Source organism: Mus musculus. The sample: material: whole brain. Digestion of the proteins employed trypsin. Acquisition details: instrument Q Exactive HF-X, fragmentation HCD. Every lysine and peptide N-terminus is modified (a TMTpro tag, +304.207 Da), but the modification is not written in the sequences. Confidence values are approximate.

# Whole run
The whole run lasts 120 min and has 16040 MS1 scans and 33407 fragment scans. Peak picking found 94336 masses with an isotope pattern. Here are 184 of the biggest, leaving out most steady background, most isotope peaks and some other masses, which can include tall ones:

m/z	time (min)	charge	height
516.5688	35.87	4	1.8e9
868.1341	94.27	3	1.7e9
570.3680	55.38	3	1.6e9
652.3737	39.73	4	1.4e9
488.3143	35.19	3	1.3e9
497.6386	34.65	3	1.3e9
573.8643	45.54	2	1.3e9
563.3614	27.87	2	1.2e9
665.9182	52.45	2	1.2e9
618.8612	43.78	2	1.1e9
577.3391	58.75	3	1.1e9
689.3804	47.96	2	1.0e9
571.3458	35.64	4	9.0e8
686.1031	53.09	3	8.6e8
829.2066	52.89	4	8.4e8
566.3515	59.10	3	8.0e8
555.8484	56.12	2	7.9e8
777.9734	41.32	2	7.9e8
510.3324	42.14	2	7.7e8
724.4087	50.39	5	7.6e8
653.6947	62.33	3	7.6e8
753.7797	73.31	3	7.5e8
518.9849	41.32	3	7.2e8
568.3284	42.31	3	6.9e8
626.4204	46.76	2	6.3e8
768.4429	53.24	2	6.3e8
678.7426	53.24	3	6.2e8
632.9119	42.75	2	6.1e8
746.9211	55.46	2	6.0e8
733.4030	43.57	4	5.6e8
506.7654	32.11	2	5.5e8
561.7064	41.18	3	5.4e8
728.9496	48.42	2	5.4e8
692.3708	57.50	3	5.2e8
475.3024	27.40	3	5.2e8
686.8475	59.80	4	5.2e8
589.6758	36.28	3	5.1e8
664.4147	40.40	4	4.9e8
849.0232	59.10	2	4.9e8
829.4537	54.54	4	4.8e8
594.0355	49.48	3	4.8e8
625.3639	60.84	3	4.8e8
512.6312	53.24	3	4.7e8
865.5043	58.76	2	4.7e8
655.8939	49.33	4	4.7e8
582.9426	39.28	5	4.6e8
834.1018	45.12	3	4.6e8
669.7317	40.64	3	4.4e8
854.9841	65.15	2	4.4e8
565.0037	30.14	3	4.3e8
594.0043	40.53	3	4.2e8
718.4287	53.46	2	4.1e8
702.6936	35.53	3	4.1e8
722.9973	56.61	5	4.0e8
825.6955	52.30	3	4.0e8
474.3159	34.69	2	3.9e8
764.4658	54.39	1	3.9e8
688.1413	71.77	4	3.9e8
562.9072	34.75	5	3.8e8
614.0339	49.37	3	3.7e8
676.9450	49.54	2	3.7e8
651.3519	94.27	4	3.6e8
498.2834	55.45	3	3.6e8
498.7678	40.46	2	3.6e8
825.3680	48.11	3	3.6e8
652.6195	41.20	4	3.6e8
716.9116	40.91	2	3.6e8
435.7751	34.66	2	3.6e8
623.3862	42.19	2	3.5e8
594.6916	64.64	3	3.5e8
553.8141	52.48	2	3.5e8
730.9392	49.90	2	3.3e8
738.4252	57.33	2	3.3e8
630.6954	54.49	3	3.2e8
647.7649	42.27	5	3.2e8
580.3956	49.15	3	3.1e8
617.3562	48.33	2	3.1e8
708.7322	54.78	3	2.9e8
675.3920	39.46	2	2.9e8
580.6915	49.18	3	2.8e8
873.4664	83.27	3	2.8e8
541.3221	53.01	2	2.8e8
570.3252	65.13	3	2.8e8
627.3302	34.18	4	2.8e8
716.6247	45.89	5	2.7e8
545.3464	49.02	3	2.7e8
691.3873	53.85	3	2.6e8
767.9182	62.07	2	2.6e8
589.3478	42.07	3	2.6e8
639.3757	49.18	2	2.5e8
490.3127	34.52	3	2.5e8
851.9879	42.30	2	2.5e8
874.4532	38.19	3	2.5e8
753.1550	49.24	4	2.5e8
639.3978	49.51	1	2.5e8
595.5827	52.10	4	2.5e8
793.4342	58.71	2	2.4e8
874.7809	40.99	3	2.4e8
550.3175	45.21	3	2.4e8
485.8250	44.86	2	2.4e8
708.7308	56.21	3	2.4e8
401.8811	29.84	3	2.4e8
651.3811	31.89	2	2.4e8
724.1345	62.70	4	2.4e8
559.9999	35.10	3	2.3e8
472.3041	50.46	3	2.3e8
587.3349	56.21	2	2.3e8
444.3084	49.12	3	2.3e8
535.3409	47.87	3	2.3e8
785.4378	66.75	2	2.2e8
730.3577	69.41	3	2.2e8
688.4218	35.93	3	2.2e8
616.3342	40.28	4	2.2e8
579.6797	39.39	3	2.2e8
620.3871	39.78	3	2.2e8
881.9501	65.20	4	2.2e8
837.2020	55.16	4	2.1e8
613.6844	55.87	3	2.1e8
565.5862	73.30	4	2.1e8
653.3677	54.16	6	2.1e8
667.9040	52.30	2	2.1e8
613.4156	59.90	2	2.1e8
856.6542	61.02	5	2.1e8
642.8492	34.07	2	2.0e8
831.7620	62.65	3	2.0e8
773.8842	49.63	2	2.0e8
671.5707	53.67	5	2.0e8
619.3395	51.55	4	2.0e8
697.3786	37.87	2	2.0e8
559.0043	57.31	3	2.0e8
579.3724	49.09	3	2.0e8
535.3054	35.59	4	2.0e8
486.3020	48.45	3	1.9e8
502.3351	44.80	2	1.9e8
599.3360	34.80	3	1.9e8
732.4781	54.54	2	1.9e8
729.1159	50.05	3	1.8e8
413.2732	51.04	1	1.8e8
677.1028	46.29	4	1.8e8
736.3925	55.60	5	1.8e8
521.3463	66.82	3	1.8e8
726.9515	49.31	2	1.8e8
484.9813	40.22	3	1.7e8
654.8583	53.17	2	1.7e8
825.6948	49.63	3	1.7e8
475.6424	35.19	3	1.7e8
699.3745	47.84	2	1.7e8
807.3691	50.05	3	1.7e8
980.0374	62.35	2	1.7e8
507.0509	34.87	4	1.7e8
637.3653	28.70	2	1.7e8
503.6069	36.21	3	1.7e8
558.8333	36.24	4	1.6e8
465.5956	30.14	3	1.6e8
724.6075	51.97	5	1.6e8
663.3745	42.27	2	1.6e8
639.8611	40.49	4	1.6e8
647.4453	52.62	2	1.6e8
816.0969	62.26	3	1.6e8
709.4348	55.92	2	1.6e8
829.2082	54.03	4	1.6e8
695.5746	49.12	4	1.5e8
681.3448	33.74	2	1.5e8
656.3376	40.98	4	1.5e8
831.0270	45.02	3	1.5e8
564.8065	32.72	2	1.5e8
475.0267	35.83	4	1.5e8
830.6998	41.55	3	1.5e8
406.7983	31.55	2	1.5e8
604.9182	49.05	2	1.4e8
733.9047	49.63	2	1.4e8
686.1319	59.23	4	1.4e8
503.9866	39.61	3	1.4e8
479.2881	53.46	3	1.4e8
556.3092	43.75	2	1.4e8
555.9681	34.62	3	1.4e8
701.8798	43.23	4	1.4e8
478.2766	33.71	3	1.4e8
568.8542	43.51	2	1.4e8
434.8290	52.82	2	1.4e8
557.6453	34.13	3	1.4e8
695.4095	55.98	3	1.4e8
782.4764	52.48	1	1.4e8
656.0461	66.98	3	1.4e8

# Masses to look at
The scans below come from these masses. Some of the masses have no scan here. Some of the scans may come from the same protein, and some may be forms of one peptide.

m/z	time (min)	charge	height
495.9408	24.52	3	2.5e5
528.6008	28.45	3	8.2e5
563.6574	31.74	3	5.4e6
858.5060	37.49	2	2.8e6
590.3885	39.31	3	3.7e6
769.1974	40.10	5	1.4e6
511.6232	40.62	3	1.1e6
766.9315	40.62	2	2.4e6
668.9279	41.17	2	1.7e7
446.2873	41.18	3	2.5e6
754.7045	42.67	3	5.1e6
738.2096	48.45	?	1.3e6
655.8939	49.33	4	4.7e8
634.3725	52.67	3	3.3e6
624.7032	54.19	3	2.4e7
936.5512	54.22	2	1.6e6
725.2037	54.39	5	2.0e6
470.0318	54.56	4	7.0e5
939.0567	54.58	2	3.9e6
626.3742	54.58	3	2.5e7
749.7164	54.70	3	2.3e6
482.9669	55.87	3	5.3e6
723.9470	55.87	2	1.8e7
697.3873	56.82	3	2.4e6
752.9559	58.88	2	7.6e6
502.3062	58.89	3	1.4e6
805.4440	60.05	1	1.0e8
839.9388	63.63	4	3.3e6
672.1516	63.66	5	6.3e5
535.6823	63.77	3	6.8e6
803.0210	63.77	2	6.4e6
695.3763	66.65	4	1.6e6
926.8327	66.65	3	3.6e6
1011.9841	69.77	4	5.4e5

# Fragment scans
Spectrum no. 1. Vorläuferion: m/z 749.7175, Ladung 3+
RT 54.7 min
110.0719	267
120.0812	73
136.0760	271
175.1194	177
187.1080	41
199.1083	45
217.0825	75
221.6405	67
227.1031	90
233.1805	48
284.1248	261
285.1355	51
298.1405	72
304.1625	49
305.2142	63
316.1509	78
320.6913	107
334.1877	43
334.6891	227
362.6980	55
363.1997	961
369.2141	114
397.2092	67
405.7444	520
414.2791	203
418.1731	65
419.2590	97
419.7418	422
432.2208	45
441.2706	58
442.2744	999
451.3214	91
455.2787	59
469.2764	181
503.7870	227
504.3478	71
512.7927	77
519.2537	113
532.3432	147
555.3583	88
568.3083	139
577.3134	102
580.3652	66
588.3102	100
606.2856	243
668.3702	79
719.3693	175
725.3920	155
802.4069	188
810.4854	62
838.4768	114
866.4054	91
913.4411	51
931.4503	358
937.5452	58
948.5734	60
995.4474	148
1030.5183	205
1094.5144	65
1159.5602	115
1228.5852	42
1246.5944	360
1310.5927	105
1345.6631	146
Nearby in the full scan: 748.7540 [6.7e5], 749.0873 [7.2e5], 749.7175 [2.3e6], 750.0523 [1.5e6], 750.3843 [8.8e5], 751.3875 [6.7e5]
Likeliest peptide: HPEGIVSEVEM[+15.9949]LSSQER (confident)
Protein: A-kinase anchor protein 12 (Akap12, Q9WTQ5)
Fragment annotation:
y1 +R	175.1194
y2 +E	304.1625
y3 +Q	432.2208
y4 +S	519.2537
y5 +S	606.2856
y6 +L	719.3693
y7 +M[+15.9949]	866.4054
y8 +E	995.4474
y9 +V	1094.5144
y11 +SE	1310.5927
b1 +H	442.2744
b1++	221.6405
b3 +PE	668.3702
b3++	334.6891
b4 +G	725.3920
b4++	363.1997
b5 +I	838.4768
b5++	419.7418
b6 +V	937.5452
b6++	469.2764
b7++ +S	512.7927
b8++ +E	577.3134
y7-CH4SO	802.4069
y8-CH4SO	931.4503
y9-CH4SO	1030.5183
y10-CH4SO	1159.5602
y11-CH4SO	1246.5944
y12-CH4SO	1345.6631
b7-H2O++	503.7870
b8-H2O++	568.3083
a1	414.2791
a5	810.4854
VS internal	187.1080
PE-CO internal	199.1083
SE internal	217.0825
PE internal	227.1031
PEG internal	284.1248
VSE-H2O internal	298.1405
VSE internal	316.1509
PEGI internal	397.2092
H immonium	110.0719
intact tag	305.2142

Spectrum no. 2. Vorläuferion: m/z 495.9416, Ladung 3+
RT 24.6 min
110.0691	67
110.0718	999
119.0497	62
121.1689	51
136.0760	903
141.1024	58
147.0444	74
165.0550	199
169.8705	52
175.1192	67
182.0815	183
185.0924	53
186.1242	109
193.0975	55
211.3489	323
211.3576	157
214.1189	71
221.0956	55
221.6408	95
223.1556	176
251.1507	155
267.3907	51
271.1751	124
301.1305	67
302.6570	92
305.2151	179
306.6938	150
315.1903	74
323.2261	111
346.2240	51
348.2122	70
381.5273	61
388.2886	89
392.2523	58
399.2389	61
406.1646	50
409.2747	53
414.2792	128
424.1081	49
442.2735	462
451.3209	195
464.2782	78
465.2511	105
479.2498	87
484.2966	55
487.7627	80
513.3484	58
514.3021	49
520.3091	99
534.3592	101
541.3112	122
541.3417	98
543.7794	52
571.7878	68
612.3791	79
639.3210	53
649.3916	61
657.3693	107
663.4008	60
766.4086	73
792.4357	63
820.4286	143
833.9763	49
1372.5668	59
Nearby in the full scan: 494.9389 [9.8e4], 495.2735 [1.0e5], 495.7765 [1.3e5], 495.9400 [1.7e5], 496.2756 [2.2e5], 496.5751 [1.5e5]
Likeliest peptide: HVAM[+15.9949]EM[+15.9949]K (leaning)
Protein: Adenylate cyclase type 5 (Adcy5, P84309) (or a close relative), if the peptide is right
Fragment annotation:
y1 +K	451.3209
b1 +H	442.2735
b1++	221.6408
b2 +V	541.3417
b2++	271.1751
b3 +A	612.3791
b3++	306.6938
y2-CH4SO	534.3592
y3-CH4SO	663.4008
a1	414.2792
a2	513.3484
H immonium	110.0718
intact tag	305.2151

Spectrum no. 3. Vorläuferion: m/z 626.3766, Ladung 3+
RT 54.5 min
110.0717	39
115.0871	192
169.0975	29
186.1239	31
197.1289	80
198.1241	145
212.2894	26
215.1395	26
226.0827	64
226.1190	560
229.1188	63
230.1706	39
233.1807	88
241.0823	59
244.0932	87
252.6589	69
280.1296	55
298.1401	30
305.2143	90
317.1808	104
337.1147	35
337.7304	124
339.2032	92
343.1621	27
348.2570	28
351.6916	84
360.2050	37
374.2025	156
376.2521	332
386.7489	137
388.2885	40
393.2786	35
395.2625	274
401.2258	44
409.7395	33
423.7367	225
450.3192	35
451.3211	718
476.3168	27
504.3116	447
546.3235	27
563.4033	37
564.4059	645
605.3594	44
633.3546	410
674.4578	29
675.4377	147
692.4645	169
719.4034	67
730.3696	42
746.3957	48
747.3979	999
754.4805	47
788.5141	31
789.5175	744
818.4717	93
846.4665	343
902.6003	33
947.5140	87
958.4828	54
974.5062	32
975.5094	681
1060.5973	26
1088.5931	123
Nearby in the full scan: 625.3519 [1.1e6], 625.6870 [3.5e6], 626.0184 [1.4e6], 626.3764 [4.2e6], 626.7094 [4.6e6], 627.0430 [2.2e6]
Likeliest peptide: AQENVELPQLK (confident)
Protein: A-kinase anchor protein 12 (Akap12, Q9WTQ5)
Fragment annotation:
y1 +K	451.3211
y2 +L	564.4059
y3 +Q	692.4645
y4 +P	789.5175
y4++	395.2625
y5 +L	902.6003
b1 +A	376.2521
b2 +Q	504.3116
b3 +E	633.3546
b4 +N	747.3979
b5 +V	846.4665
b6 +E	975.5094
b7 +L	1088.5931
y3-H2O	674.4578
y3-NH3	675.4377
y4-NH3++	386.7489
b4-NH3	730.3696
b6-NH3	958.4828
a1	348.2570
a2	476.3168
a3	605.3594
a4	719.4034
a5	818.4717
a6	947.5140
a7	1060.5973
PQ-CO internal	198.1241
EN-H2O internal	226.0827
PQ internal	226.1190
VE internal	229.1188
EN internal	244.0932
LPQ internal	339.2032
ENV internal	343.1621
intact tag	305.2143

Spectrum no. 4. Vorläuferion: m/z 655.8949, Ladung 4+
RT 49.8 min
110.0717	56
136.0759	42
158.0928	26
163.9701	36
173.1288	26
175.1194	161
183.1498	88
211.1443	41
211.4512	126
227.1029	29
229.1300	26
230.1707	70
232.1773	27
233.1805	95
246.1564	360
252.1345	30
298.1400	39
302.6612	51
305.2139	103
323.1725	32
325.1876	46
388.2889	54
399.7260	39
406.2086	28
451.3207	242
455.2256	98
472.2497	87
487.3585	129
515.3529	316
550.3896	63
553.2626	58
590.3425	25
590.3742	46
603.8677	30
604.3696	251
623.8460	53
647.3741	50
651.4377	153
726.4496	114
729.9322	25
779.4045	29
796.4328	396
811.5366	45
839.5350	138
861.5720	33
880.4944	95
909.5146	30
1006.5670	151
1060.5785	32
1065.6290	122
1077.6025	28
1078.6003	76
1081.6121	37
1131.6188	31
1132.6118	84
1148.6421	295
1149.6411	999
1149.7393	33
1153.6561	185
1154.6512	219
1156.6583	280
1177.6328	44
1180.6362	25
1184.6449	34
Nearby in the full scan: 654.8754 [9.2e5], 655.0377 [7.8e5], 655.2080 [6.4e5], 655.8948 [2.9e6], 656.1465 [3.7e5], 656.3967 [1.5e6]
Likeliest peptide: GLN[+0.9840]GQKPPGATEPITVK (fairly confident)
Protein: ELAV-like protein 2 (Elavl2, Q60899)
Fragment annotation:
y1 +K	451.3207
y2 +V	550.3896
y3 +T	651.4377
y5 +PI	861.5720
b3 +GLN[+0.9840]	590.3425
b4 +G	647.3741
b6++ +QK	604.3696
b9++ +PPG	729.9322
b12++ +ATE	880.4944
intact tag	305.2139

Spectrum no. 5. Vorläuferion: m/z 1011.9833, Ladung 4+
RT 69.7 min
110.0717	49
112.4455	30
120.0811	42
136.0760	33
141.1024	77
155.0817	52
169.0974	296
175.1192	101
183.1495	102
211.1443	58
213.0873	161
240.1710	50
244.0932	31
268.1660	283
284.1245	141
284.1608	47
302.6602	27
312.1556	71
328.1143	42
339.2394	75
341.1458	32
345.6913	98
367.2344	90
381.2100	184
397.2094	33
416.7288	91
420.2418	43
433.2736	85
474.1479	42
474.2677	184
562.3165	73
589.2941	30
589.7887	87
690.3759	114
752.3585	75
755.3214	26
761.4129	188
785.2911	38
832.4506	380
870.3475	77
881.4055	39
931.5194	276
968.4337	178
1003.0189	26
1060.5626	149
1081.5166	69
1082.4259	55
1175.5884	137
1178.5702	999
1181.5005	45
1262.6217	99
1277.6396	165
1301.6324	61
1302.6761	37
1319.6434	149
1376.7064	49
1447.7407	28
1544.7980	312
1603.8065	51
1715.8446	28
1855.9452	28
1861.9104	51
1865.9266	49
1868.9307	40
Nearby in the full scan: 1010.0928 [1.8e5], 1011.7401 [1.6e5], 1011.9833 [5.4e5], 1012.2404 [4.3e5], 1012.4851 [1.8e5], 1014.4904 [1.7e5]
Likeliest peptide: QEQAAVEDSGPGEIN[+0.9840]EDDPDVPAVVPLSEYDAVER (leaning); alternatively QEQAAVEDSGPGEINEDDPDVPAVVPLSEYDAVER via the M+1 peak (doubtful)
Protein: A-kinase anchor protein 12 (Akap12, Q9WTQ5)
Fragment annotation (top candidate):
y1 +R	175.1192
y4 +AVE	474.2677
y5 +D	589.2941
y6 +Y	752.3585
y7 +E	881.4055
y8 +S	968.4337
y9 +L	1081.5166
y10 +P	1178.5702
y10++	589.7887
y11 +V	1277.6396
y12 +V	1376.7064
y13 +A	1447.7407
y14 +P	1544.7980
y17 +PDV	1855.9452
b1 +Q	433.2736
b2 +E	562.3165
b3 +Q	690.3759
b4 +A	761.4129
b5 +A	832.4506
b6 +V	931.5194
b7 +E	1060.5626
b8 +D	1175.5884
b9 +S	1262.6217
b10 +G	1319.6434
b14	1715.8446
b10-H2O	1301.6324
PA-CO internal	141.1024
GP internal	155.0817
PA internal	169.0974
PL-CO internal	183.1495
PL internal	211.1443
DP internal	213.0873
VPA internal	268.1660
PGE internal	284.1245
PDV internal	312.1556
DDP internal	328.1143
GPGE internal	341.1458
VPAV internal	367.2344
PGEI internal	397.2094
Y immonium	136.0760

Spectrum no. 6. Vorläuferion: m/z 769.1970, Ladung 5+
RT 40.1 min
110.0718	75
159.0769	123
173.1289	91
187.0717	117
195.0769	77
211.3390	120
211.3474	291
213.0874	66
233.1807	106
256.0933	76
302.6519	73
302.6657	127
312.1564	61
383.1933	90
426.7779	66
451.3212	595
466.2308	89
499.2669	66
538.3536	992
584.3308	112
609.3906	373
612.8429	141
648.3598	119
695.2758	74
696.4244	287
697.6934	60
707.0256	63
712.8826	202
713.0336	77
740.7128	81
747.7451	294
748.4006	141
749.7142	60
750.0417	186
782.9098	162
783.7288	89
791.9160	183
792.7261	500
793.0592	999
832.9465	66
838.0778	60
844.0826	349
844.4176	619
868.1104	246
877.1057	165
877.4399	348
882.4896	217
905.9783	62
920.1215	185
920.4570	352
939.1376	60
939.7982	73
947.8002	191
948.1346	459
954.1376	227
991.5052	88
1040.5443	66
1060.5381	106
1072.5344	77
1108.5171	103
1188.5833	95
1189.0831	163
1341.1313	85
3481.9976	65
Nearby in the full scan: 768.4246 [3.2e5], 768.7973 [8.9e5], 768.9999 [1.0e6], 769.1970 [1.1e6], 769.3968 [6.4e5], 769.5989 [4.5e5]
Likeliest peptide: KDEGEGAEASVGAGDHQEPGVETVGESASK via the M+2 peak (fairly confident)
Protein: A-kinase anchor protein 12 (Akap12, Q9WTQ5)
Fragment annotation:
y1 +K	451.3212
y2 +S	538.3536
y3 +A	609.3906
y4 +S	696.4244
y6 +GE	882.4896
b2++ +KD	426.7779
b5++ +EGE	584.3308
b6++ +G	612.8429
b7++ +A	648.3598
b8++ +E	712.8826
b9++ +A	748.4006
b10++ +S	791.9160
b15++	991.5052
b16+++ +H	707.0256
b17+++ +Q	749.7142
b18++ +E	1188.5833
b18+++	792.7261
b20+++ +PG	844.0826
b21+++ +V	877.1057
b22+++ +E	920.1215
b10-H2O++	782.9098
AS internal	159.0769
EG internal	187.0717
EPGV internal	383.1933
H immonium	110.0718
b17+++ isotope	750.0417
b18+++ isotope	793.0592
b20+++ isotope	844.4176
b21+++ isotope	877.4399
b22+++ isotope	920.4570
b18++ isotope	1189.0831

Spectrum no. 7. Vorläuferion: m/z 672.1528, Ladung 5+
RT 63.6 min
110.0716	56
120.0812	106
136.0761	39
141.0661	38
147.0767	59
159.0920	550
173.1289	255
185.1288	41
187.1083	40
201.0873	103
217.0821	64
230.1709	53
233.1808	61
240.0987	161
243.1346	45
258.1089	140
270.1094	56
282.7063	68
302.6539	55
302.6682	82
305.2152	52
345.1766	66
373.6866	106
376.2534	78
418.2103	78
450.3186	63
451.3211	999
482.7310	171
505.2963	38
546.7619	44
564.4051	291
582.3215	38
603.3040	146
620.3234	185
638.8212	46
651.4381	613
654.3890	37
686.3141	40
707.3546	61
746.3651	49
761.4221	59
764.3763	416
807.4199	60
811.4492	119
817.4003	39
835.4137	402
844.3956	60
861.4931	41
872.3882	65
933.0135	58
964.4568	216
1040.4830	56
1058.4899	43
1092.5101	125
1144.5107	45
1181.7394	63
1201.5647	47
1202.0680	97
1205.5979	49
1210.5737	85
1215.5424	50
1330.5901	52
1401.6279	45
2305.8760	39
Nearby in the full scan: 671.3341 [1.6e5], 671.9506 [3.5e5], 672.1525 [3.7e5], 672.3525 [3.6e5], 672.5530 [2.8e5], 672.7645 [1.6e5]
Likeliest peptide: AEDSGAEQLASEIEPSREESWVSIK via the M+1 peak (confident)
Protein: A-kinase anchor protein 12 (Akap12, Q9WTQ5)
Fragment annotation:
y1 +K	451.3211
y2 +I	564.4051
y2++	282.7063
y3 +S	651.4381
y11++	811.4492
b1 +A	376.2534
b2 +E	505.2963
b3 +D	620.3234
b4 +S	707.3546
b5 +G	764.3763
b6 +A	835.4137
b7 +E	964.4568
b8 +Q	1092.5101
b9 +L	1205.5979
b20++	1210.5737
b5-H2O	746.3651
b6-H2O	817.4003
b20-H2O++	1201.5647
b20-NH3++	1202.0680
a6	807.4199
LA internal	185.1288
VS internal	187.1083
AE internal	201.0873
SE internal	217.0821
EQ-H2O internal	240.0987
EI internal	243.1346
EQ internal	258.1089
PSREES internal	686.3141
W immonium	159.0920
intact tag	305.2152

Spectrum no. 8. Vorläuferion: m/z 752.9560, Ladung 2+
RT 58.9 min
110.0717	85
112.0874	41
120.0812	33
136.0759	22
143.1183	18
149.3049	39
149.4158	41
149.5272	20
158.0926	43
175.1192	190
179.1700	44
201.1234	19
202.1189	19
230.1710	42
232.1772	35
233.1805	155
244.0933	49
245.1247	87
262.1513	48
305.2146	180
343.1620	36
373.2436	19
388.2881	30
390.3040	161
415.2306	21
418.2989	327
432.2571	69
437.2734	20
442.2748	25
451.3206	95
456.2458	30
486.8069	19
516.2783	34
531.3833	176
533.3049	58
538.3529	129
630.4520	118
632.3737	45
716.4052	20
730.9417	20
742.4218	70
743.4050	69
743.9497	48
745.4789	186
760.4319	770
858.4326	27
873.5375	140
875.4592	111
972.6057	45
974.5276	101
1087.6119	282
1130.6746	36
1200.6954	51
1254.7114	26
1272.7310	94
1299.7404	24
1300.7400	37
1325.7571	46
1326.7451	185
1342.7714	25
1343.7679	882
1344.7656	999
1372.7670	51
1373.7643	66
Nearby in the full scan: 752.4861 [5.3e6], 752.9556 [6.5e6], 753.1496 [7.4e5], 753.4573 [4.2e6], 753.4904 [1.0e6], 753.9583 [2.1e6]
Likeliest peptide: ILVDQVTGISR (confident)
Protein: ELAV-like protein 2 (Elavl2, Q60899)
Fragment annotation:
y1 +R	175.1192
y2 +S	262.1513
y4 +GI	432.2571
y5 +T	533.3049
y6 +V	632.3737
y7 +Q	760.4319
y8 +D	875.4592
y9 +V	974.5276
y10 +L	1087.6119
b1 +I	418.2989
b2 +L	531.3833
b3 +V	630.4520
b4 +D	745.4789
b5 +Q	873.5375
b6 +V	972.6057
b8 +TG	1130.6746
y1-NH3	158.0926
y2-NH3	245.1247
y4-NH3	415.2306
y5-NH3	516.2783
y7-H2O	742.4218
y7-NH3	743.4050
y8-NH3	858.4326
a1	390.3040
prec-H2O++	743.9497
VT internal	201.1234
DQ internal	244.0933
VDQ internal	343.1620
LVDQ internal	456.2458
R-NH3 immonium	112.0874
intact tag	305.2146

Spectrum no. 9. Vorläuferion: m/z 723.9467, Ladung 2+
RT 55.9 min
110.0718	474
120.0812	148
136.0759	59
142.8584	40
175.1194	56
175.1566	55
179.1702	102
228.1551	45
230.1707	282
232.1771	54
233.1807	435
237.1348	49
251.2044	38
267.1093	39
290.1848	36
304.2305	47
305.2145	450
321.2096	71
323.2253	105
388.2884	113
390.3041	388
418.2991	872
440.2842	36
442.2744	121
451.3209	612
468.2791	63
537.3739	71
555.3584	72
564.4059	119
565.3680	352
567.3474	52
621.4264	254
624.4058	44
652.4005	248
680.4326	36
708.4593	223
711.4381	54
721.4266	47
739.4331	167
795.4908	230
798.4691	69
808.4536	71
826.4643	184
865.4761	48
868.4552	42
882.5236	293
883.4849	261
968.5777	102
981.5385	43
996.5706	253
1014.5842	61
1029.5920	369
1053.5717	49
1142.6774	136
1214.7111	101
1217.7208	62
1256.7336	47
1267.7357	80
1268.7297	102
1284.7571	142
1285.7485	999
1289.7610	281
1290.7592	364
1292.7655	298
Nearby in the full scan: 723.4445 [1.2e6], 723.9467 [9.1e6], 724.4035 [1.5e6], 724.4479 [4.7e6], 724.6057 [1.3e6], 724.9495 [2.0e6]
Likeliest peptide: LFSSSGLK (confident)
Protein: A-kinase anchor protein 12 (Akap12, Q9WTQ5)
Fragment annotation:
y1 +K	451.3209
y2 +L	564.4059
y3 +G	621.4264
y4 +S	708.4593
y5 +S	795.4908
y6 +S	882.5236
y7 +F	1029.5920
b1 +L	418.2991
b2 +F	565.3680
b3 +S	652.4005
b4 +S	739.4331
b5 +S	826.4643
b6 +G	883.4849
b7 +L	996.5706
b4-H2O	721.4266
b5-H2O	808.4536
b6-H2O	865.4761
a1	390.3041
a2	537.3739
a3	624.4058
a4	711.4381
a5	798.4691
a7	968.5777
F immonium	120.0812
intact tag	305.2145

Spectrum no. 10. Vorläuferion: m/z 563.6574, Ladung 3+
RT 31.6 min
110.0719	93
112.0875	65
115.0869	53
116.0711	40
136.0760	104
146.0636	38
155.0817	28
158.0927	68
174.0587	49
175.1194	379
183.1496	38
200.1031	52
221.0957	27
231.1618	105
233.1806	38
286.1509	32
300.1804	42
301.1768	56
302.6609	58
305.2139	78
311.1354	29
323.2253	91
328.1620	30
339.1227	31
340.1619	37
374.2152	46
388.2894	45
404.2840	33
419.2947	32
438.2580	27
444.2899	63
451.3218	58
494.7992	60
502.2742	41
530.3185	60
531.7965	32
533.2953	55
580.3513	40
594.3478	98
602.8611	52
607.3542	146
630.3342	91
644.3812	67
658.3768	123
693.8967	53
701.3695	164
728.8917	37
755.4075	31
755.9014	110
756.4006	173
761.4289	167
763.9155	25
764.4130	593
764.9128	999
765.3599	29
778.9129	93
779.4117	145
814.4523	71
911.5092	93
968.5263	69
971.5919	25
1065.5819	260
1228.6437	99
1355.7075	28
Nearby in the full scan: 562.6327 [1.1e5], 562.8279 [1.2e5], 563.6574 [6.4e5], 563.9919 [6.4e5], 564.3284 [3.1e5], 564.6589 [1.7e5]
Likeliest peptide: RYPGPLAQQAQR (confident)
Protein: ELAV-like protein 2 (Elavl2, Q60899)
Fragment annotation:
y1 +R	175.1194
y3 +AQ	374.2152
y4 +Q	502.2742
y5 +Q	630.3342
y6 +A	701.3695
y7 +L	814.4523
y8 +P	911.5092
y9 +G	968.5263
y10 +P	1065.5819
y10++	533.2953
y11 +Y	1228.6437
b1++ +R	231.1618
b5++	438.2580
b6++ +L	494.7992
b7++ +A	530.3185
b8++ +Q	594.3478
b9++ +Q	658.3768
b10++ +A	693.8967
y1-NH3	158.0927
y2-NH3	286.1509
b2-NH3	607.3542
b4-NH3	761.4289
AQQ internal	328.1620
R-NH3 immonium	112.0875
Y immonium	136.0760
intact tag	305.2139

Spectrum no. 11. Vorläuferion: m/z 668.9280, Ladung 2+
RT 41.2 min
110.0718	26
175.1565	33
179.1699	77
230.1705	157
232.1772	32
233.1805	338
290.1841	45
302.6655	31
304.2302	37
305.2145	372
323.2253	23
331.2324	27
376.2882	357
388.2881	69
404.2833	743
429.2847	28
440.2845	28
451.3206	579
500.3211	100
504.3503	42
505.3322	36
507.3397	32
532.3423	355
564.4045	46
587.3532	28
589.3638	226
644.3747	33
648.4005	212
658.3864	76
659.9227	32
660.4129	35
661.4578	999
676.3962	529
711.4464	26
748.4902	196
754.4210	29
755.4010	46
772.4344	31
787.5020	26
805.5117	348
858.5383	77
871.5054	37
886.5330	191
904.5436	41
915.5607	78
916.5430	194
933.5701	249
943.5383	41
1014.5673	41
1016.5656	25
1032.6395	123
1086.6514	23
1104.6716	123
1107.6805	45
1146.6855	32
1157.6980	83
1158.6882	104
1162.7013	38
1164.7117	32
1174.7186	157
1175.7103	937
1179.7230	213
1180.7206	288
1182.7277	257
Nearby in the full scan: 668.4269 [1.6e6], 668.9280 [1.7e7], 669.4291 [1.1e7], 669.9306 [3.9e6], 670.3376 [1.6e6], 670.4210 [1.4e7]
Likeliest peptide: VQGSPLK (confident)
Protein: A-kinase anchor protein 12 (Akap12, Q9WTQ5)
Fragment annotation:
y1 +K	451.3206
y2 +L	564.4045
y3 +P	661.4578
y4 +S	748.4902
y5 +G	805.5117
y6 +Q	933.5701
b1 +V	404.2833
b2 +Q	532.3423
b3 +G	589.3638
b4 +S	676.3962
b6 +PL	886.5330
y5-H2O	787.5020
y6-H2O	915.5607
y6-NH3	916.5430
b4-H2O	658.3864
a1	376.2882
a2	504.3503
a4	648.4005
a6	858.5383
prec-H2O++	659.9227
prec-NH3++	660.4129
intact tag	305.2145

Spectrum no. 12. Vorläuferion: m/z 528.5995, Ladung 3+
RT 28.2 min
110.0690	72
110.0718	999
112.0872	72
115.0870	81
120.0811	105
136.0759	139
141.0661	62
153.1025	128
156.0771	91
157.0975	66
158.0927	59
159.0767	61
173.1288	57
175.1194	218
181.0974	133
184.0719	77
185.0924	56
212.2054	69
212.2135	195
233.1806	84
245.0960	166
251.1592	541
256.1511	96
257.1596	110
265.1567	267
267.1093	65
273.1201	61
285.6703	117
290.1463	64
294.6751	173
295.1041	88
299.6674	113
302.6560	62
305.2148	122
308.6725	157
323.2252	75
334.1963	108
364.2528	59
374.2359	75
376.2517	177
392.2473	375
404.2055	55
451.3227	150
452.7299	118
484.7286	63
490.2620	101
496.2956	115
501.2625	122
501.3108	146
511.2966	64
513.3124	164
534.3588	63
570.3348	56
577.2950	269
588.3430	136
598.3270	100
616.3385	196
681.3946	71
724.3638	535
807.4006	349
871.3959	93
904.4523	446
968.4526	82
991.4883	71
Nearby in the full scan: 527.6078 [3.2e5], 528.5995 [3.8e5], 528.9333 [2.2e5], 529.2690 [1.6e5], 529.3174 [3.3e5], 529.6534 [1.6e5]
Likeliest peptide: SHSPM[+15.9949]FSTVRD (confident)
Protein: Isoform 2 of 1-phosphatidylinositol 4,5-bisphosphate phosphodiesterase eta-2 (Plch2, A2AP18-2) (or a close relative)
Fragment annotation:
y2 +RD	290.1463
y4 +TV	490.2620
y5 +S	577.2950
y6 +F	724.3638
y7 +M[+15.9949]	871.3959
y8 +P	968.4526
y8++	484.7286
b1 +S	392.2473
b2++ +H	265.1567
b3 +S	616.3385
b3++	308.6725
y2-NH3	273.1201
y7-CH4SO	807.4006
y8-CH4SO	904.4523
y8-CH4SO++	452.7299
y9-CH4SO	991.4883
b2-H2O	511.2966
b2-H2O++	256.1511
b3-H2O	598.3270
b3-H2O++	299.6674
a1	364.2528
a2	501.3108
a3	588.3430
SP-CO internal	157.0975
SP internal	185.0924
PM[+15.9949] internal	245.0960
H immonium	110.0718
R-NH3 immonium	112.0872
F immonium	120.0811
intact tag	305.2148

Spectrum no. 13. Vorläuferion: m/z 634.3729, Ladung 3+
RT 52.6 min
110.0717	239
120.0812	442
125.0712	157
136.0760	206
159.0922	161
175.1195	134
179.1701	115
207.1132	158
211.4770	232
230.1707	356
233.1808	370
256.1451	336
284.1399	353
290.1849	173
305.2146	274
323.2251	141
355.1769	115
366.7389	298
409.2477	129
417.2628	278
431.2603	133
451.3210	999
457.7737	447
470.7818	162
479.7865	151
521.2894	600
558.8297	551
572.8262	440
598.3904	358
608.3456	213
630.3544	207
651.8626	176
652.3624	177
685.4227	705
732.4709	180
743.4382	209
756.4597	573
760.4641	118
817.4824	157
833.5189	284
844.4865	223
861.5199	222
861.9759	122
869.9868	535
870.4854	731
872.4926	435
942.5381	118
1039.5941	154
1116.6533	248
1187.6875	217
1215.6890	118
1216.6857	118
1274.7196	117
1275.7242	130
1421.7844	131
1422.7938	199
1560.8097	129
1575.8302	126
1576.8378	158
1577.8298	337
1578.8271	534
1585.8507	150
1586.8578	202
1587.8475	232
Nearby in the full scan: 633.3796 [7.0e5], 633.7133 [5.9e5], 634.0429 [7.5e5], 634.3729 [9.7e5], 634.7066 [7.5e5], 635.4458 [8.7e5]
Likeliest peptide: REGITPWASFK via the M+1 peak (confident)
Protein: A-kinase anchor protein 12 (Akap12, Q9WTQ5)
Fragment annotation:
y1 +K	451.3210
y2 +F	598.3904
y3 +S	685.4227
y4 +A	756.4597
y5 +W	942.5381
y6 +P	1039.5941
b4	760.4641
b5 +T	861.5199
b5++	431.2603
b6++ +P	479.7865
b7++ +W	572.8262
b8 +A	1215.6890
b8++	608.3456
b9++ +S	651.8626
y10-H2O	1421.7844
b3-NH3	630.3544
b4-NH3	743.4382
b5-NH3	844.4865
b6-H2O++	470.7818
a4	732.4709
a5	833.5189
a8	1187.6875
PWA internal	355.1769
F immonium	120.0812
W immonium	159.0922
intact tag	305.2146
b9++ isotope	652.3624
b8 isotope	1216.6857
y10-H2O isotope	1422.7938

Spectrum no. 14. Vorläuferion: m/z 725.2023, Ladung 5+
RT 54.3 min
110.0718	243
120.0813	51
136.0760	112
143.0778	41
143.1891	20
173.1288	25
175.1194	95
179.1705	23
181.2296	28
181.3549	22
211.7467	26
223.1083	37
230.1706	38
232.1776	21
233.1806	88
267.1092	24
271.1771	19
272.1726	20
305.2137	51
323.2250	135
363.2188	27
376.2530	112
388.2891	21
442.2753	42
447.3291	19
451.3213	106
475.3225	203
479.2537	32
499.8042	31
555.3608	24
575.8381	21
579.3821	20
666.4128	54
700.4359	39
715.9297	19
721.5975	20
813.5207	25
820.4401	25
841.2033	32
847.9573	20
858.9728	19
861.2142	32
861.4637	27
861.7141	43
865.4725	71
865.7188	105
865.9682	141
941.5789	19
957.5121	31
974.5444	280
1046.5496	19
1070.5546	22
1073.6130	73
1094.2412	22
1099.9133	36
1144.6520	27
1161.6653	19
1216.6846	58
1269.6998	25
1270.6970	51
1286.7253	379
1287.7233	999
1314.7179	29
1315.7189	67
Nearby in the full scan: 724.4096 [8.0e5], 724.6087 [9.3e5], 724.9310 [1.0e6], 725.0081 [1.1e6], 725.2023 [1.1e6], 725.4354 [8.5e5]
Likeliest peptide: AVPQLQGYLRSQFSLTN[+0.9840]GM[+15.9949]YPHKLVF via the M+2 peak (leaning); alternatively AVPQLQGYLRSQFSLTNGM[+15.9949]YPHKLVF via the M+3 peak (doubtful)
Protein: Large ribosomal subunit protein eL6 (Rpl6, P47911), if the peptide is right
Fragment annotation (top candidate):
y18+++	820.4401
b1 +A	376.2530
b2 +V	475.3225
b4 +PQ	700.4359
b5 +L	813.5207
b6 +Q	941.5789
b8 +GY	1161.6653
b10++ +LR	715.9297
a2	447.3291
H immonium	110.0718
F immonium	120.0813
Y immonium	136.0760
intact tag	305.2137

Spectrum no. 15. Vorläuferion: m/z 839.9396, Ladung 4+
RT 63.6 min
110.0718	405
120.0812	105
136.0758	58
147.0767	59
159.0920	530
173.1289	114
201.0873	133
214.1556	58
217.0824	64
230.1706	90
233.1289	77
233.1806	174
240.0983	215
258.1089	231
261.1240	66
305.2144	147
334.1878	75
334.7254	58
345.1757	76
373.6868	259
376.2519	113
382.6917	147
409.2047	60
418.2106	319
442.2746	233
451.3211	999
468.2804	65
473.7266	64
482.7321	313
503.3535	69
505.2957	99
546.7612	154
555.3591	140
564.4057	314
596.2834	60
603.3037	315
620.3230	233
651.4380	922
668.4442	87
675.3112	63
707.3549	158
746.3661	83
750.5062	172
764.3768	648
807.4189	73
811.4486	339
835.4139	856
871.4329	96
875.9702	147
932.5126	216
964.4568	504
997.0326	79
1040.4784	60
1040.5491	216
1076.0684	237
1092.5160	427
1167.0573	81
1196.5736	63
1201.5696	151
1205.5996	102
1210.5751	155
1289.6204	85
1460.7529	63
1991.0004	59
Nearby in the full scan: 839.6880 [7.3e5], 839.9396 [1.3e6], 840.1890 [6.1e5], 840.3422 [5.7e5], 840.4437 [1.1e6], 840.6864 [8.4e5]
Likeliest peptide: AEDSGAEQLASEIEPSREESWVSIK via the M+1 peak (confident)
Protein: A-kinase anchor protein 12 (Akap12, Q9WTQ5)
Fragment annotation:
y1 +K	451.3211
y2 +I	564.4057
y3 +S	651.4380
y4 +V	750.5062
y11++	811.4486
y12++ +E	875.9702
y13++ +I	932.5126
y14++ +E	997.0326
y15++ +S	1040.5491
y16++ +A	1076.0684
b1 +A	376.2519
b2 +E	505.2957
b3 +D	620.3230
b4 +S	707.3549
b5 +G	764.3768
b6 +A	835.4139
b7 +E	964.4568
b8 +Q	1092.5160
b9 +L	1205.5996
b19++	1167.0573
b20++ +S	1210.5751
b5-H2O	746.3661
b20-H2O++	1201.5696
a6	807.4189
AE internal	201.0873
SE internal	217.0824
EQ-H2O internal	240.0983
EQ internal	258.1089
W immonium	159.0920
intact tag	305.2144

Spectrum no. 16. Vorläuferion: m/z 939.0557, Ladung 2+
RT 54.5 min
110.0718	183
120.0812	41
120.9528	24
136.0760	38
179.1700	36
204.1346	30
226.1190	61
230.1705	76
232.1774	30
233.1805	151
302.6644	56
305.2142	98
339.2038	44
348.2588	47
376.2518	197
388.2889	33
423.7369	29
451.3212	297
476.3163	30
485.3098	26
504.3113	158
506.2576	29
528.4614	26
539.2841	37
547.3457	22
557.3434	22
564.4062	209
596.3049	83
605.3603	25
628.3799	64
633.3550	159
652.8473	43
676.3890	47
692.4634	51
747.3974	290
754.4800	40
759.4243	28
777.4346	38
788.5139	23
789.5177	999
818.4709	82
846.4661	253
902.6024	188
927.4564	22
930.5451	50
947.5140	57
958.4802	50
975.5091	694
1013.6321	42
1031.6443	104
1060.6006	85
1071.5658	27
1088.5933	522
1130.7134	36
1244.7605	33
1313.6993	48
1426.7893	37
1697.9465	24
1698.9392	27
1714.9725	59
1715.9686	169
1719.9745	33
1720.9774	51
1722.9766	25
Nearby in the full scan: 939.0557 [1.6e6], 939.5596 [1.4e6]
Same neutral mass as scan 3, at another charge and at about the same time. Shared peaks include that scan's b5, b6, b7, y1, y2, y3, y4 and y5.
Likeliest peptide: AQENVELPQLK (confident)
Protein: A-kinase anchor protein 12 (Akap12, Q9WTQ5)
Fragment annotation:
y1 +K	451.3212
y2 +L	564.4062
y3 +Q	692.4634
y4 +P	789.5177
y5 +L	902.6024
y6 +E	1031.6443
y7 +V	1130.7134
y8 +N	1244.7605
b1 +A	376.2518
b2 +Q	504.3113
b3 +E	633.3550
b4 +N	747.3974
b5 +V	846.4661
b6 +E	975.5091
b7 +L	1088.5933
b9 +PQ	1313.6993
b10 +L	1426.7893
y6-H2O	1013.6321
y7-NH3++	557.3434
b6-NH3	958.4802
b7-NH3	1071.5658
a1	348.2588
a2	476.3163
a3	605.3603
a5	818.4709
a6	947.5140
a7	1060.6006
prec-NH3++	930.5451
PQ internal	226.1190
LPQ internal	339.2038
intact tag	305.2142

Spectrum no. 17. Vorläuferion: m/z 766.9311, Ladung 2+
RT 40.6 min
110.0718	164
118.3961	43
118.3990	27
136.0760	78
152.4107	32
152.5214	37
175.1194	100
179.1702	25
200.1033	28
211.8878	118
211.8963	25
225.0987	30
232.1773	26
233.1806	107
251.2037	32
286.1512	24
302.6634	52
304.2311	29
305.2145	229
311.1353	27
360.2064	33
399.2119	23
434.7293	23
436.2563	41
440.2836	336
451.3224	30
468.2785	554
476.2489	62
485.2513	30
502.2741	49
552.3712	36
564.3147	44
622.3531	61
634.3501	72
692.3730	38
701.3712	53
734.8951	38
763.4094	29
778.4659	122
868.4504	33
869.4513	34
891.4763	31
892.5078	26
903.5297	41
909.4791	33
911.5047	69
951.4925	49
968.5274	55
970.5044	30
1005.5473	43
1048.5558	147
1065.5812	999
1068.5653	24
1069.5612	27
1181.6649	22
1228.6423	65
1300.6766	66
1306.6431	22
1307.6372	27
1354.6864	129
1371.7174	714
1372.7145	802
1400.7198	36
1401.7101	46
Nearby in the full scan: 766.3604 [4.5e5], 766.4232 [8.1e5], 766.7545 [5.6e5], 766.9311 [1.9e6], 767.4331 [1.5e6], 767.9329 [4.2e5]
Compared with scan 10, the neutral mass is about 156.10 Da lighter. Shared peaks include that scan's y1, y4, y6, y8, y9 and y10.
Likeliest peptide: YPGPLAQQAQR (confident)
Protein: ELAV-like protein 2 (Elavl2, Q60899)
Fragment annotation:
y1 +R	175.1194
y4 +QAQ	502.2741
y6 +AQ	701.3712
y8 +PL	911.5047
y9 +G	968.5274
y10 +P	1065.5812
b1 +Y	468.2785
b3 +PG	622.3531
b6 +PLA	903.5297
y2-NH3	286.1512
y4-NH3	485.2513
y10-NH3	1048.5558
a1	440.2836
AQ internal	200.1033
PGPLA internal	436.2563
PGPLAQ internal	564.3147
Y immonium	136.0760
intact tag	305.2145

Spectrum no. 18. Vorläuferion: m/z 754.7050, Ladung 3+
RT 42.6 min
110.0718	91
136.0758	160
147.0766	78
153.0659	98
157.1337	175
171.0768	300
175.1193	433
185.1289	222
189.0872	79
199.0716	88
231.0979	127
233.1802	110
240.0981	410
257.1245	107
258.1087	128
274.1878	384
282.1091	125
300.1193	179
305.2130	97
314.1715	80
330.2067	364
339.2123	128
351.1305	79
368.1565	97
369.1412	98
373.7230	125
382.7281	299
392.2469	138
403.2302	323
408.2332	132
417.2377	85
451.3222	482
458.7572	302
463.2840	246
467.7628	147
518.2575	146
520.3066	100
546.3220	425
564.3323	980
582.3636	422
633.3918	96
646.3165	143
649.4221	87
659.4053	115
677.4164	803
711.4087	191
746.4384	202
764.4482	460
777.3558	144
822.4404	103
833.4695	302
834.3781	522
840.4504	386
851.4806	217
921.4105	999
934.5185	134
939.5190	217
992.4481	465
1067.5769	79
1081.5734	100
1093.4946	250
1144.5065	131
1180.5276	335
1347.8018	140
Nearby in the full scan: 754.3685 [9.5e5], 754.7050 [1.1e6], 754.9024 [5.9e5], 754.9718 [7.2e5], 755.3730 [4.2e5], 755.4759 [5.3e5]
Likeliest peptide: SATLSSTESTASGMQDEVR via the M+1 peak (confident)
Protein: A-kinase anchor protein 12 (Akap12, Q9WTQ5)
Fragment annotation:
y1 +R	175.1193
y2 +V	274.1878
y3 +E	403.2302
y4 +D	518.2575
y5 +Q	646.3165
y6 +M	777.3558
y7 +G	834.3781
y8 +S	921.4105
y9 +A	992.4481
y10 +T	1093.4946
y11 +S	1180.5276
b1 +S	392.2469
b2 +A	463.2840
b3 +T	564.3323
b4 +L	677.4164
b5 +S	764.4482
b6 +S	851.4806
b8 +TE	1081.5734
b3-H2O	546.3220
b4-H2O	659.4053
b5-H2O	746.4384
b6-H2O	833.4695
b7-H2O	934.5185
a4	649.4221
ST-H2O internal	171.0768
ST internal	189.0872
TE internal	231.0979
intact tag	305.2130

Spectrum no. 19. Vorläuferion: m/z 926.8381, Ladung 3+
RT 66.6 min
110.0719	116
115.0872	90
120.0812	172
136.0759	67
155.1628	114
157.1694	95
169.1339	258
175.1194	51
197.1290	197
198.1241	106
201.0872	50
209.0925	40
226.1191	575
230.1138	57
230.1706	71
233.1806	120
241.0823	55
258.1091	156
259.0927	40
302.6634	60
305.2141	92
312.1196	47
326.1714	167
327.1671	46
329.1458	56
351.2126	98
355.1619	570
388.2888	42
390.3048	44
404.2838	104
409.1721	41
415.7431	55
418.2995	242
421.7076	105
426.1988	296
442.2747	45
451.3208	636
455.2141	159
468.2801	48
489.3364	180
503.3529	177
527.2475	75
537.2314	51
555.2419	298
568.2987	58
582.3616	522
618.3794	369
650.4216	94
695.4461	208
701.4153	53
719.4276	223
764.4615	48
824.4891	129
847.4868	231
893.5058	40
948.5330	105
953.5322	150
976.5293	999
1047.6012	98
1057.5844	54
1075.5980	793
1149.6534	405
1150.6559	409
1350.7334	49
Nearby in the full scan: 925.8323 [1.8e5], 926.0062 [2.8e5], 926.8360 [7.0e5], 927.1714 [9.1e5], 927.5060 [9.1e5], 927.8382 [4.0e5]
Likeliest peptide: LAETQEVPQEAEPVEELMK (confident)
Protein: A-kinase anchor protein 12 (Akap12, Q9WTQ5)
Fragment annotation:
y1 +K	451.3208
y2 +M	582.3616
y3 +L	695.4461
y4 +E	824.4891
y5 +E	953.5322
y7 +PV	1149.6534
b1 +L	418.2995
b2 +A	489.3364
b3 +E	618.3794
b4 +T	719.4276
b5 +Q	847.4868
b6 +E	976.5293
b7 +V	1075.5980
b4-H2O	701.4153
b7-H2O	1057.5844
a1	390.3048
a6	948.5330
a7	1047.6012
VP-CO internal	169.1339
VP internal	197.1290
PQ-CO internal	198.1241
AE internal	201.0872
PQ internal	226.1191
TQ internal	230.1138
EE-H2O internal	241.0823
QE internal	258.1091
EE internal	259.0927
EVP internal	326.1714
QEA internal	329.1458
PQE internal	355.1619
PQEA internal	426.1988
EPVE internal	455.2141
PQEAE internal	555.2419
PVEEL internal	568.2987
intact tag	305.2141
y7 isotope	1150.6559

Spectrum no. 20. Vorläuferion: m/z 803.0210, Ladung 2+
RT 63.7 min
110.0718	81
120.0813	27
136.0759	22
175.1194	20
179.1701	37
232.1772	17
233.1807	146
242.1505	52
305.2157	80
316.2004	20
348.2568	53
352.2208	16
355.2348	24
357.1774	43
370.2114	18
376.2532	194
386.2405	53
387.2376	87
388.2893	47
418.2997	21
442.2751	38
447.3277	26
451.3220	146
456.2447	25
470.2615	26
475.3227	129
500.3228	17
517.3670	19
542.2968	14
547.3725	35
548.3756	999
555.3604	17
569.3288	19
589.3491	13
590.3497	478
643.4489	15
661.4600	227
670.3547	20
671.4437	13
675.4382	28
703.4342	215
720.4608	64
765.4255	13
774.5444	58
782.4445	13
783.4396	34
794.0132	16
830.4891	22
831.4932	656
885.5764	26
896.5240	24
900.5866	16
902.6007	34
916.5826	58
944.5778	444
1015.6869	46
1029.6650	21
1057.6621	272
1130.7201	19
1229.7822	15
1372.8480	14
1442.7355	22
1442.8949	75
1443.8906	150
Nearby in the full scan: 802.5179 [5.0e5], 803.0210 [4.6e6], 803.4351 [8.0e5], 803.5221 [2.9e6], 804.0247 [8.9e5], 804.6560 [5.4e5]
Likeliest peptide: AVDLQILPK (confident)
Protein: Large ribosomal subunit protein eL6 (Rpl6, P47911)
Fragment annotation:
y1 +K	451.3220
y2 +P	548.3756
y3 +L	661.4600
y4 +I	774.5444
y5 +Q	902.6007
y6 +L	1015.6869
y7 +D	1130.7201
y8 +V	1229.7822
b1 +A	376.2532
b2 +V	475.3227
b3 +D	590.3497
b4 +L	703.4342
b5 +Q	831.4932
b6 +I	944.5778
b7 +L	1057.6621
y3-H2O	643.4489
y5-NH3	885.5764
a1	348.2568
a2	447.3277
a4	675.4382
a6	916.5826
a7	1029.6650
prec-H2O++	794.0132
LQ internal	242.1505
LQI internal	355.2348
DLQ internal	357.1774
VDLQ internal	456.2447
DLQI internal	470.2615
intact tag	305.2157

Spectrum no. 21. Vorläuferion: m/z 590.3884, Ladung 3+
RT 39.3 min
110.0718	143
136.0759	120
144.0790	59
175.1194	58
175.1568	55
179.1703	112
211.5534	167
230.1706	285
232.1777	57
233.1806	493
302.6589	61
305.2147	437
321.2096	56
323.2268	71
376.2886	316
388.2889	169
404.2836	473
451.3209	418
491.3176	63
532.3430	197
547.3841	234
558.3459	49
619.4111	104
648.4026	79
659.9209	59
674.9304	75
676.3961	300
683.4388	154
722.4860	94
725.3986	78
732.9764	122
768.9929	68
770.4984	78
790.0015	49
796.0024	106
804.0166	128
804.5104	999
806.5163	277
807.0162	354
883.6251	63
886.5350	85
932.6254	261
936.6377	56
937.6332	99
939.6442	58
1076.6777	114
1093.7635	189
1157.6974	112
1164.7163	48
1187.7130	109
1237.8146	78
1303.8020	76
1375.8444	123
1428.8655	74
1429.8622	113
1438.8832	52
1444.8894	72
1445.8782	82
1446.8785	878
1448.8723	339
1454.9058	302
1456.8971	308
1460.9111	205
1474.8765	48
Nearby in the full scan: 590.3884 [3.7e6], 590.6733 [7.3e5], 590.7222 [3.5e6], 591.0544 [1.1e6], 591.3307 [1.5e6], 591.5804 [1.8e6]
Compared with scan 11, this peptide measures about 432.30 Da heavier. Recurring here: that scan's b1, b2, b4, b6 and y1. Shifted by that mass: that scan's y3 to 1093.7635 (y4 here), y5 to 1237.8146 (y6 here).
Likeliest peptide: VQGSPLKK (confident)
Protein: A-kinase anchor protein 12 (Akap12, Q9WTQ5)
Fragment annotation:
y1 +K	451.3209
y2 +K	883.6251
y4 +PL	1093.7635
y4++	547.3841
y6 +GS	1237.8146
y6++	619.4111
y7++ +Q	683.4388
b1 +V	404.2836
b2 +Q	532.3430
b4 +GS	676.3961
b6 +PL	886.5350
b7++ +K	659.9209
y7-NH3++	674.9304
a1	376.2886
a4	648.4026
intact tag	305.2147

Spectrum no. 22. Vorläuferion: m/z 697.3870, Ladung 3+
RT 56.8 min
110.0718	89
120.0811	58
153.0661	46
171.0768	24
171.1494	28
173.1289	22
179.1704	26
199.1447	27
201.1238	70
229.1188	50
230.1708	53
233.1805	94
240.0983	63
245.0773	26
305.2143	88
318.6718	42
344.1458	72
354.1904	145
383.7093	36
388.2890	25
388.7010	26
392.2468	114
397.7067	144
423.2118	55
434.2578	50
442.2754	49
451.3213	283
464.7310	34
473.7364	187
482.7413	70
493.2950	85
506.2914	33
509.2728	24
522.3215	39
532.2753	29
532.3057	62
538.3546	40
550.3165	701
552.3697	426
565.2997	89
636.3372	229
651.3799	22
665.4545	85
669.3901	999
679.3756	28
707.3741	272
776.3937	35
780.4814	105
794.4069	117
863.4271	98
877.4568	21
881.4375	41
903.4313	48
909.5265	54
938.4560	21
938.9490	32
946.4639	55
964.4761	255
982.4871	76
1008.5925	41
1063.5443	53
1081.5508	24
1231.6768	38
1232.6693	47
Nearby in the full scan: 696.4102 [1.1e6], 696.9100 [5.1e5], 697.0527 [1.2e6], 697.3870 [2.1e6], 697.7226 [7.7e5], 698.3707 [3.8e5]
Likeliest peptide: EMAASSTVVEDITK via the M+1 peak (confident)
Protein: A-kinase anchor protein 12 (Akap12, Q9WTQ5)
Fragment annotation:
y1 +K	451.3213
y2 +T	552.3697
y3 +I	665.4545
y4 +D	780.4814
y5 +E	909.5265
y6 +V	1008.5925
b1 +E	434.2578
b2 +M	565.2997
b3 +A	636.3372
b4 +A	707.3741
b5 +S	794.4069
b6 +S	881.4375
b7 +T	982.4871
b8 +V	1081.5508
b5-H2O	776.3937
b6-H2O	863.4271
b7-H2O	964.4761
b8-H2O	1063.5443
a4	679.3756
VED internal	344.1458
intact tag	305.2143

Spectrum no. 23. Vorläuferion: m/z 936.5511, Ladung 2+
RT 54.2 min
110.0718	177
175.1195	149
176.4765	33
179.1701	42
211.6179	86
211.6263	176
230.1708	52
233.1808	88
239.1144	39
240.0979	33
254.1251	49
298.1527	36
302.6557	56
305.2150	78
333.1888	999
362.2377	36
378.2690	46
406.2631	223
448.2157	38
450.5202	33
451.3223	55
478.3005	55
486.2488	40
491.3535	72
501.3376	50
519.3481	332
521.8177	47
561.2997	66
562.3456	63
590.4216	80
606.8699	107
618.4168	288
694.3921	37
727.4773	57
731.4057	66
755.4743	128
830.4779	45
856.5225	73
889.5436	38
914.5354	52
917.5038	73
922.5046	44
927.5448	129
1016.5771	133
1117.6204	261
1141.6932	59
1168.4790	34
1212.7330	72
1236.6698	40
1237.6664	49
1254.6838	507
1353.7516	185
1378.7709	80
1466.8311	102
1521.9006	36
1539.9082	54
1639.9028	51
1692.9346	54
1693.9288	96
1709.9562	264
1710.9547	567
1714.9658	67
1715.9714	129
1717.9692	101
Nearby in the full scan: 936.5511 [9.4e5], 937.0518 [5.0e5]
Likeliest peptide: TLVHTVSVAVIDGTR (confident)
Protein: A-kinase anchor protein 12 (Akap12, Q9WTQ5)
Fragment annotation:
y1 +R	175.1195
y3 +GT	333.1888
y4 +D	448.2157
y5 +I	561.2997
y7 +AV	731.4057
y8 +V	830.4779
y9 +S	917.5038
y10 +V	1016.5771
y11 +T	1117.6204
y12 +H	1254.6838
y13 +V	1353.7516
y14 +L	1466.8311
b1 +T	406.2631
b2 +L	519.3481
b3 +V	618.4168
b4 +H	755.4743
b5 +T	856.5225
b7++ +VS	521.8177
b8 +V	1141.6932
b9 +A	1212.7330
b9++	606.8699
b12 +VID	1539.9082
y12-H2O	1236.6698
y12-NH3	1237.6664
b2-H2O	501.3376
b8-H2O++	562.3456
b12-H2O	1521.9006
a1	378.2690
a2	491.3535
a3	590.4216
a4	727.4773
prec-H2O++	927.5448
HT internal	239.1144
H immonium	110.0718
intact tag	305.2150

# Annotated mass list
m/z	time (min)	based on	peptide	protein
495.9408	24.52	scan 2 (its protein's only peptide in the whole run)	HVAM[+15.9949]EM[+15.9949]K (uncertain)	Adcy5 (or a close relative), if the peptide is right (rests on one peptide)
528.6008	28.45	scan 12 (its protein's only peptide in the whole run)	SHSPM[+15.9949]FSTVRD	Plch2 (or a close relative) (rests on one peptide)
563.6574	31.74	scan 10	RYPGPLAQQAQR	Elavl2
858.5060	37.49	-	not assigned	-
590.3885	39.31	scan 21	VQGSPLKK	Akap12
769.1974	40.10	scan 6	KDEGEGAEASVGAGDHQEPGVETVGESASK via the M+2 peak	Akap12
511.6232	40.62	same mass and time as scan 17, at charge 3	YPGPLAQQAQR	Elavl2
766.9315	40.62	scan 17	YPGPLAQQAQR	Elavl2
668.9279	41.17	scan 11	VQGSPLK	Akap12
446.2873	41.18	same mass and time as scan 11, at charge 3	VQGSPLK	Akap12
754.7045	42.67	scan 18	SATLSSTESTASGMQDEVR via the M+1 peak	Akap12
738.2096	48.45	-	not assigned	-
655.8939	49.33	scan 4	GLN[+0.9840]GQKPPGATEPITVK	Elavl2
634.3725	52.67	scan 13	REGITPWASFK via the M+1 peak	Akap12
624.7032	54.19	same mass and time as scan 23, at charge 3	TLVHTVSVAVIDGTR	Akap12
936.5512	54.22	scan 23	TLVHTVSVAVIDGTR	Akap12
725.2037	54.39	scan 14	AVPQLQGYLRSQFSLTN[+0.9840]GM[+15.9949]YPHKLVF via the M+2 peak (uncertain)	Rpl6, if the peptide is right
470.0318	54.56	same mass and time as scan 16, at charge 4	AQENVELPQLK	Akap12
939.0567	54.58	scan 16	AQENVELPQLK	Akap12
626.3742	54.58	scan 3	AQENVELPQLK	Akap12
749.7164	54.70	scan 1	HPEGIVSEVEM[+15.9949]LSSQER	Akap12
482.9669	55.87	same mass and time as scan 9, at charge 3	LFSSSGLK	Akap12
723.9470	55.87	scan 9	LFSSSGLK	Akap12
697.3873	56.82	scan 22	EMAASSTVVEDITK via the M+1 peak	Akap12
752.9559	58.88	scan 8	ILVDQVTGISR	Elavl2
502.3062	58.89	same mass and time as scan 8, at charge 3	ILVDQVTGISR	Elavl2
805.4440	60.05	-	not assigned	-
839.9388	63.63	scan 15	AEDSGAEQLASEIEPSREESWVSIK via the M+1 peak	Akap12
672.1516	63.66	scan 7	AEDSGAEQLASEIEPSREESWVSIK via the M+1 peak	Akap12
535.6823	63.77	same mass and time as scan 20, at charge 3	AVDLQILPK	Rpl6
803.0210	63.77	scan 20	AVDLQILPK	Rpl6
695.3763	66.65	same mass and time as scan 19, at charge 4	LAETQEVPQEAEPVEELMK	Akap12
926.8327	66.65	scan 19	LAETQEVPQEAEPVEELMK	Akap12
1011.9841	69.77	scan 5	QEQAAVEDSGPGEIN[+0.9840]EDDPDVPAVVPLSEYDAVER (uncertain)	Akap12

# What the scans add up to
- Scans 1, 3, 5, 6, 7, 9, 11, 13, 15, 16, 18, 19, 21, 22 and 23: 13 peptides of A-kinase anchor protein 12 (Akap12, Q9WTQ5). These scans cover residues 105-118, 185-214, 431-449, 476-492, 495-510, 590-600, 626-644, 764-788, 803-837, 845-855 and 867-881 of its 1684 residues.
- Scans 4, 8, 10 and 17: 4 peptides of ELAV-like protein 2 (Elavl2, Q60899). These scans cover residues 156-166, 185-201 and 225-236 of its 360 residues.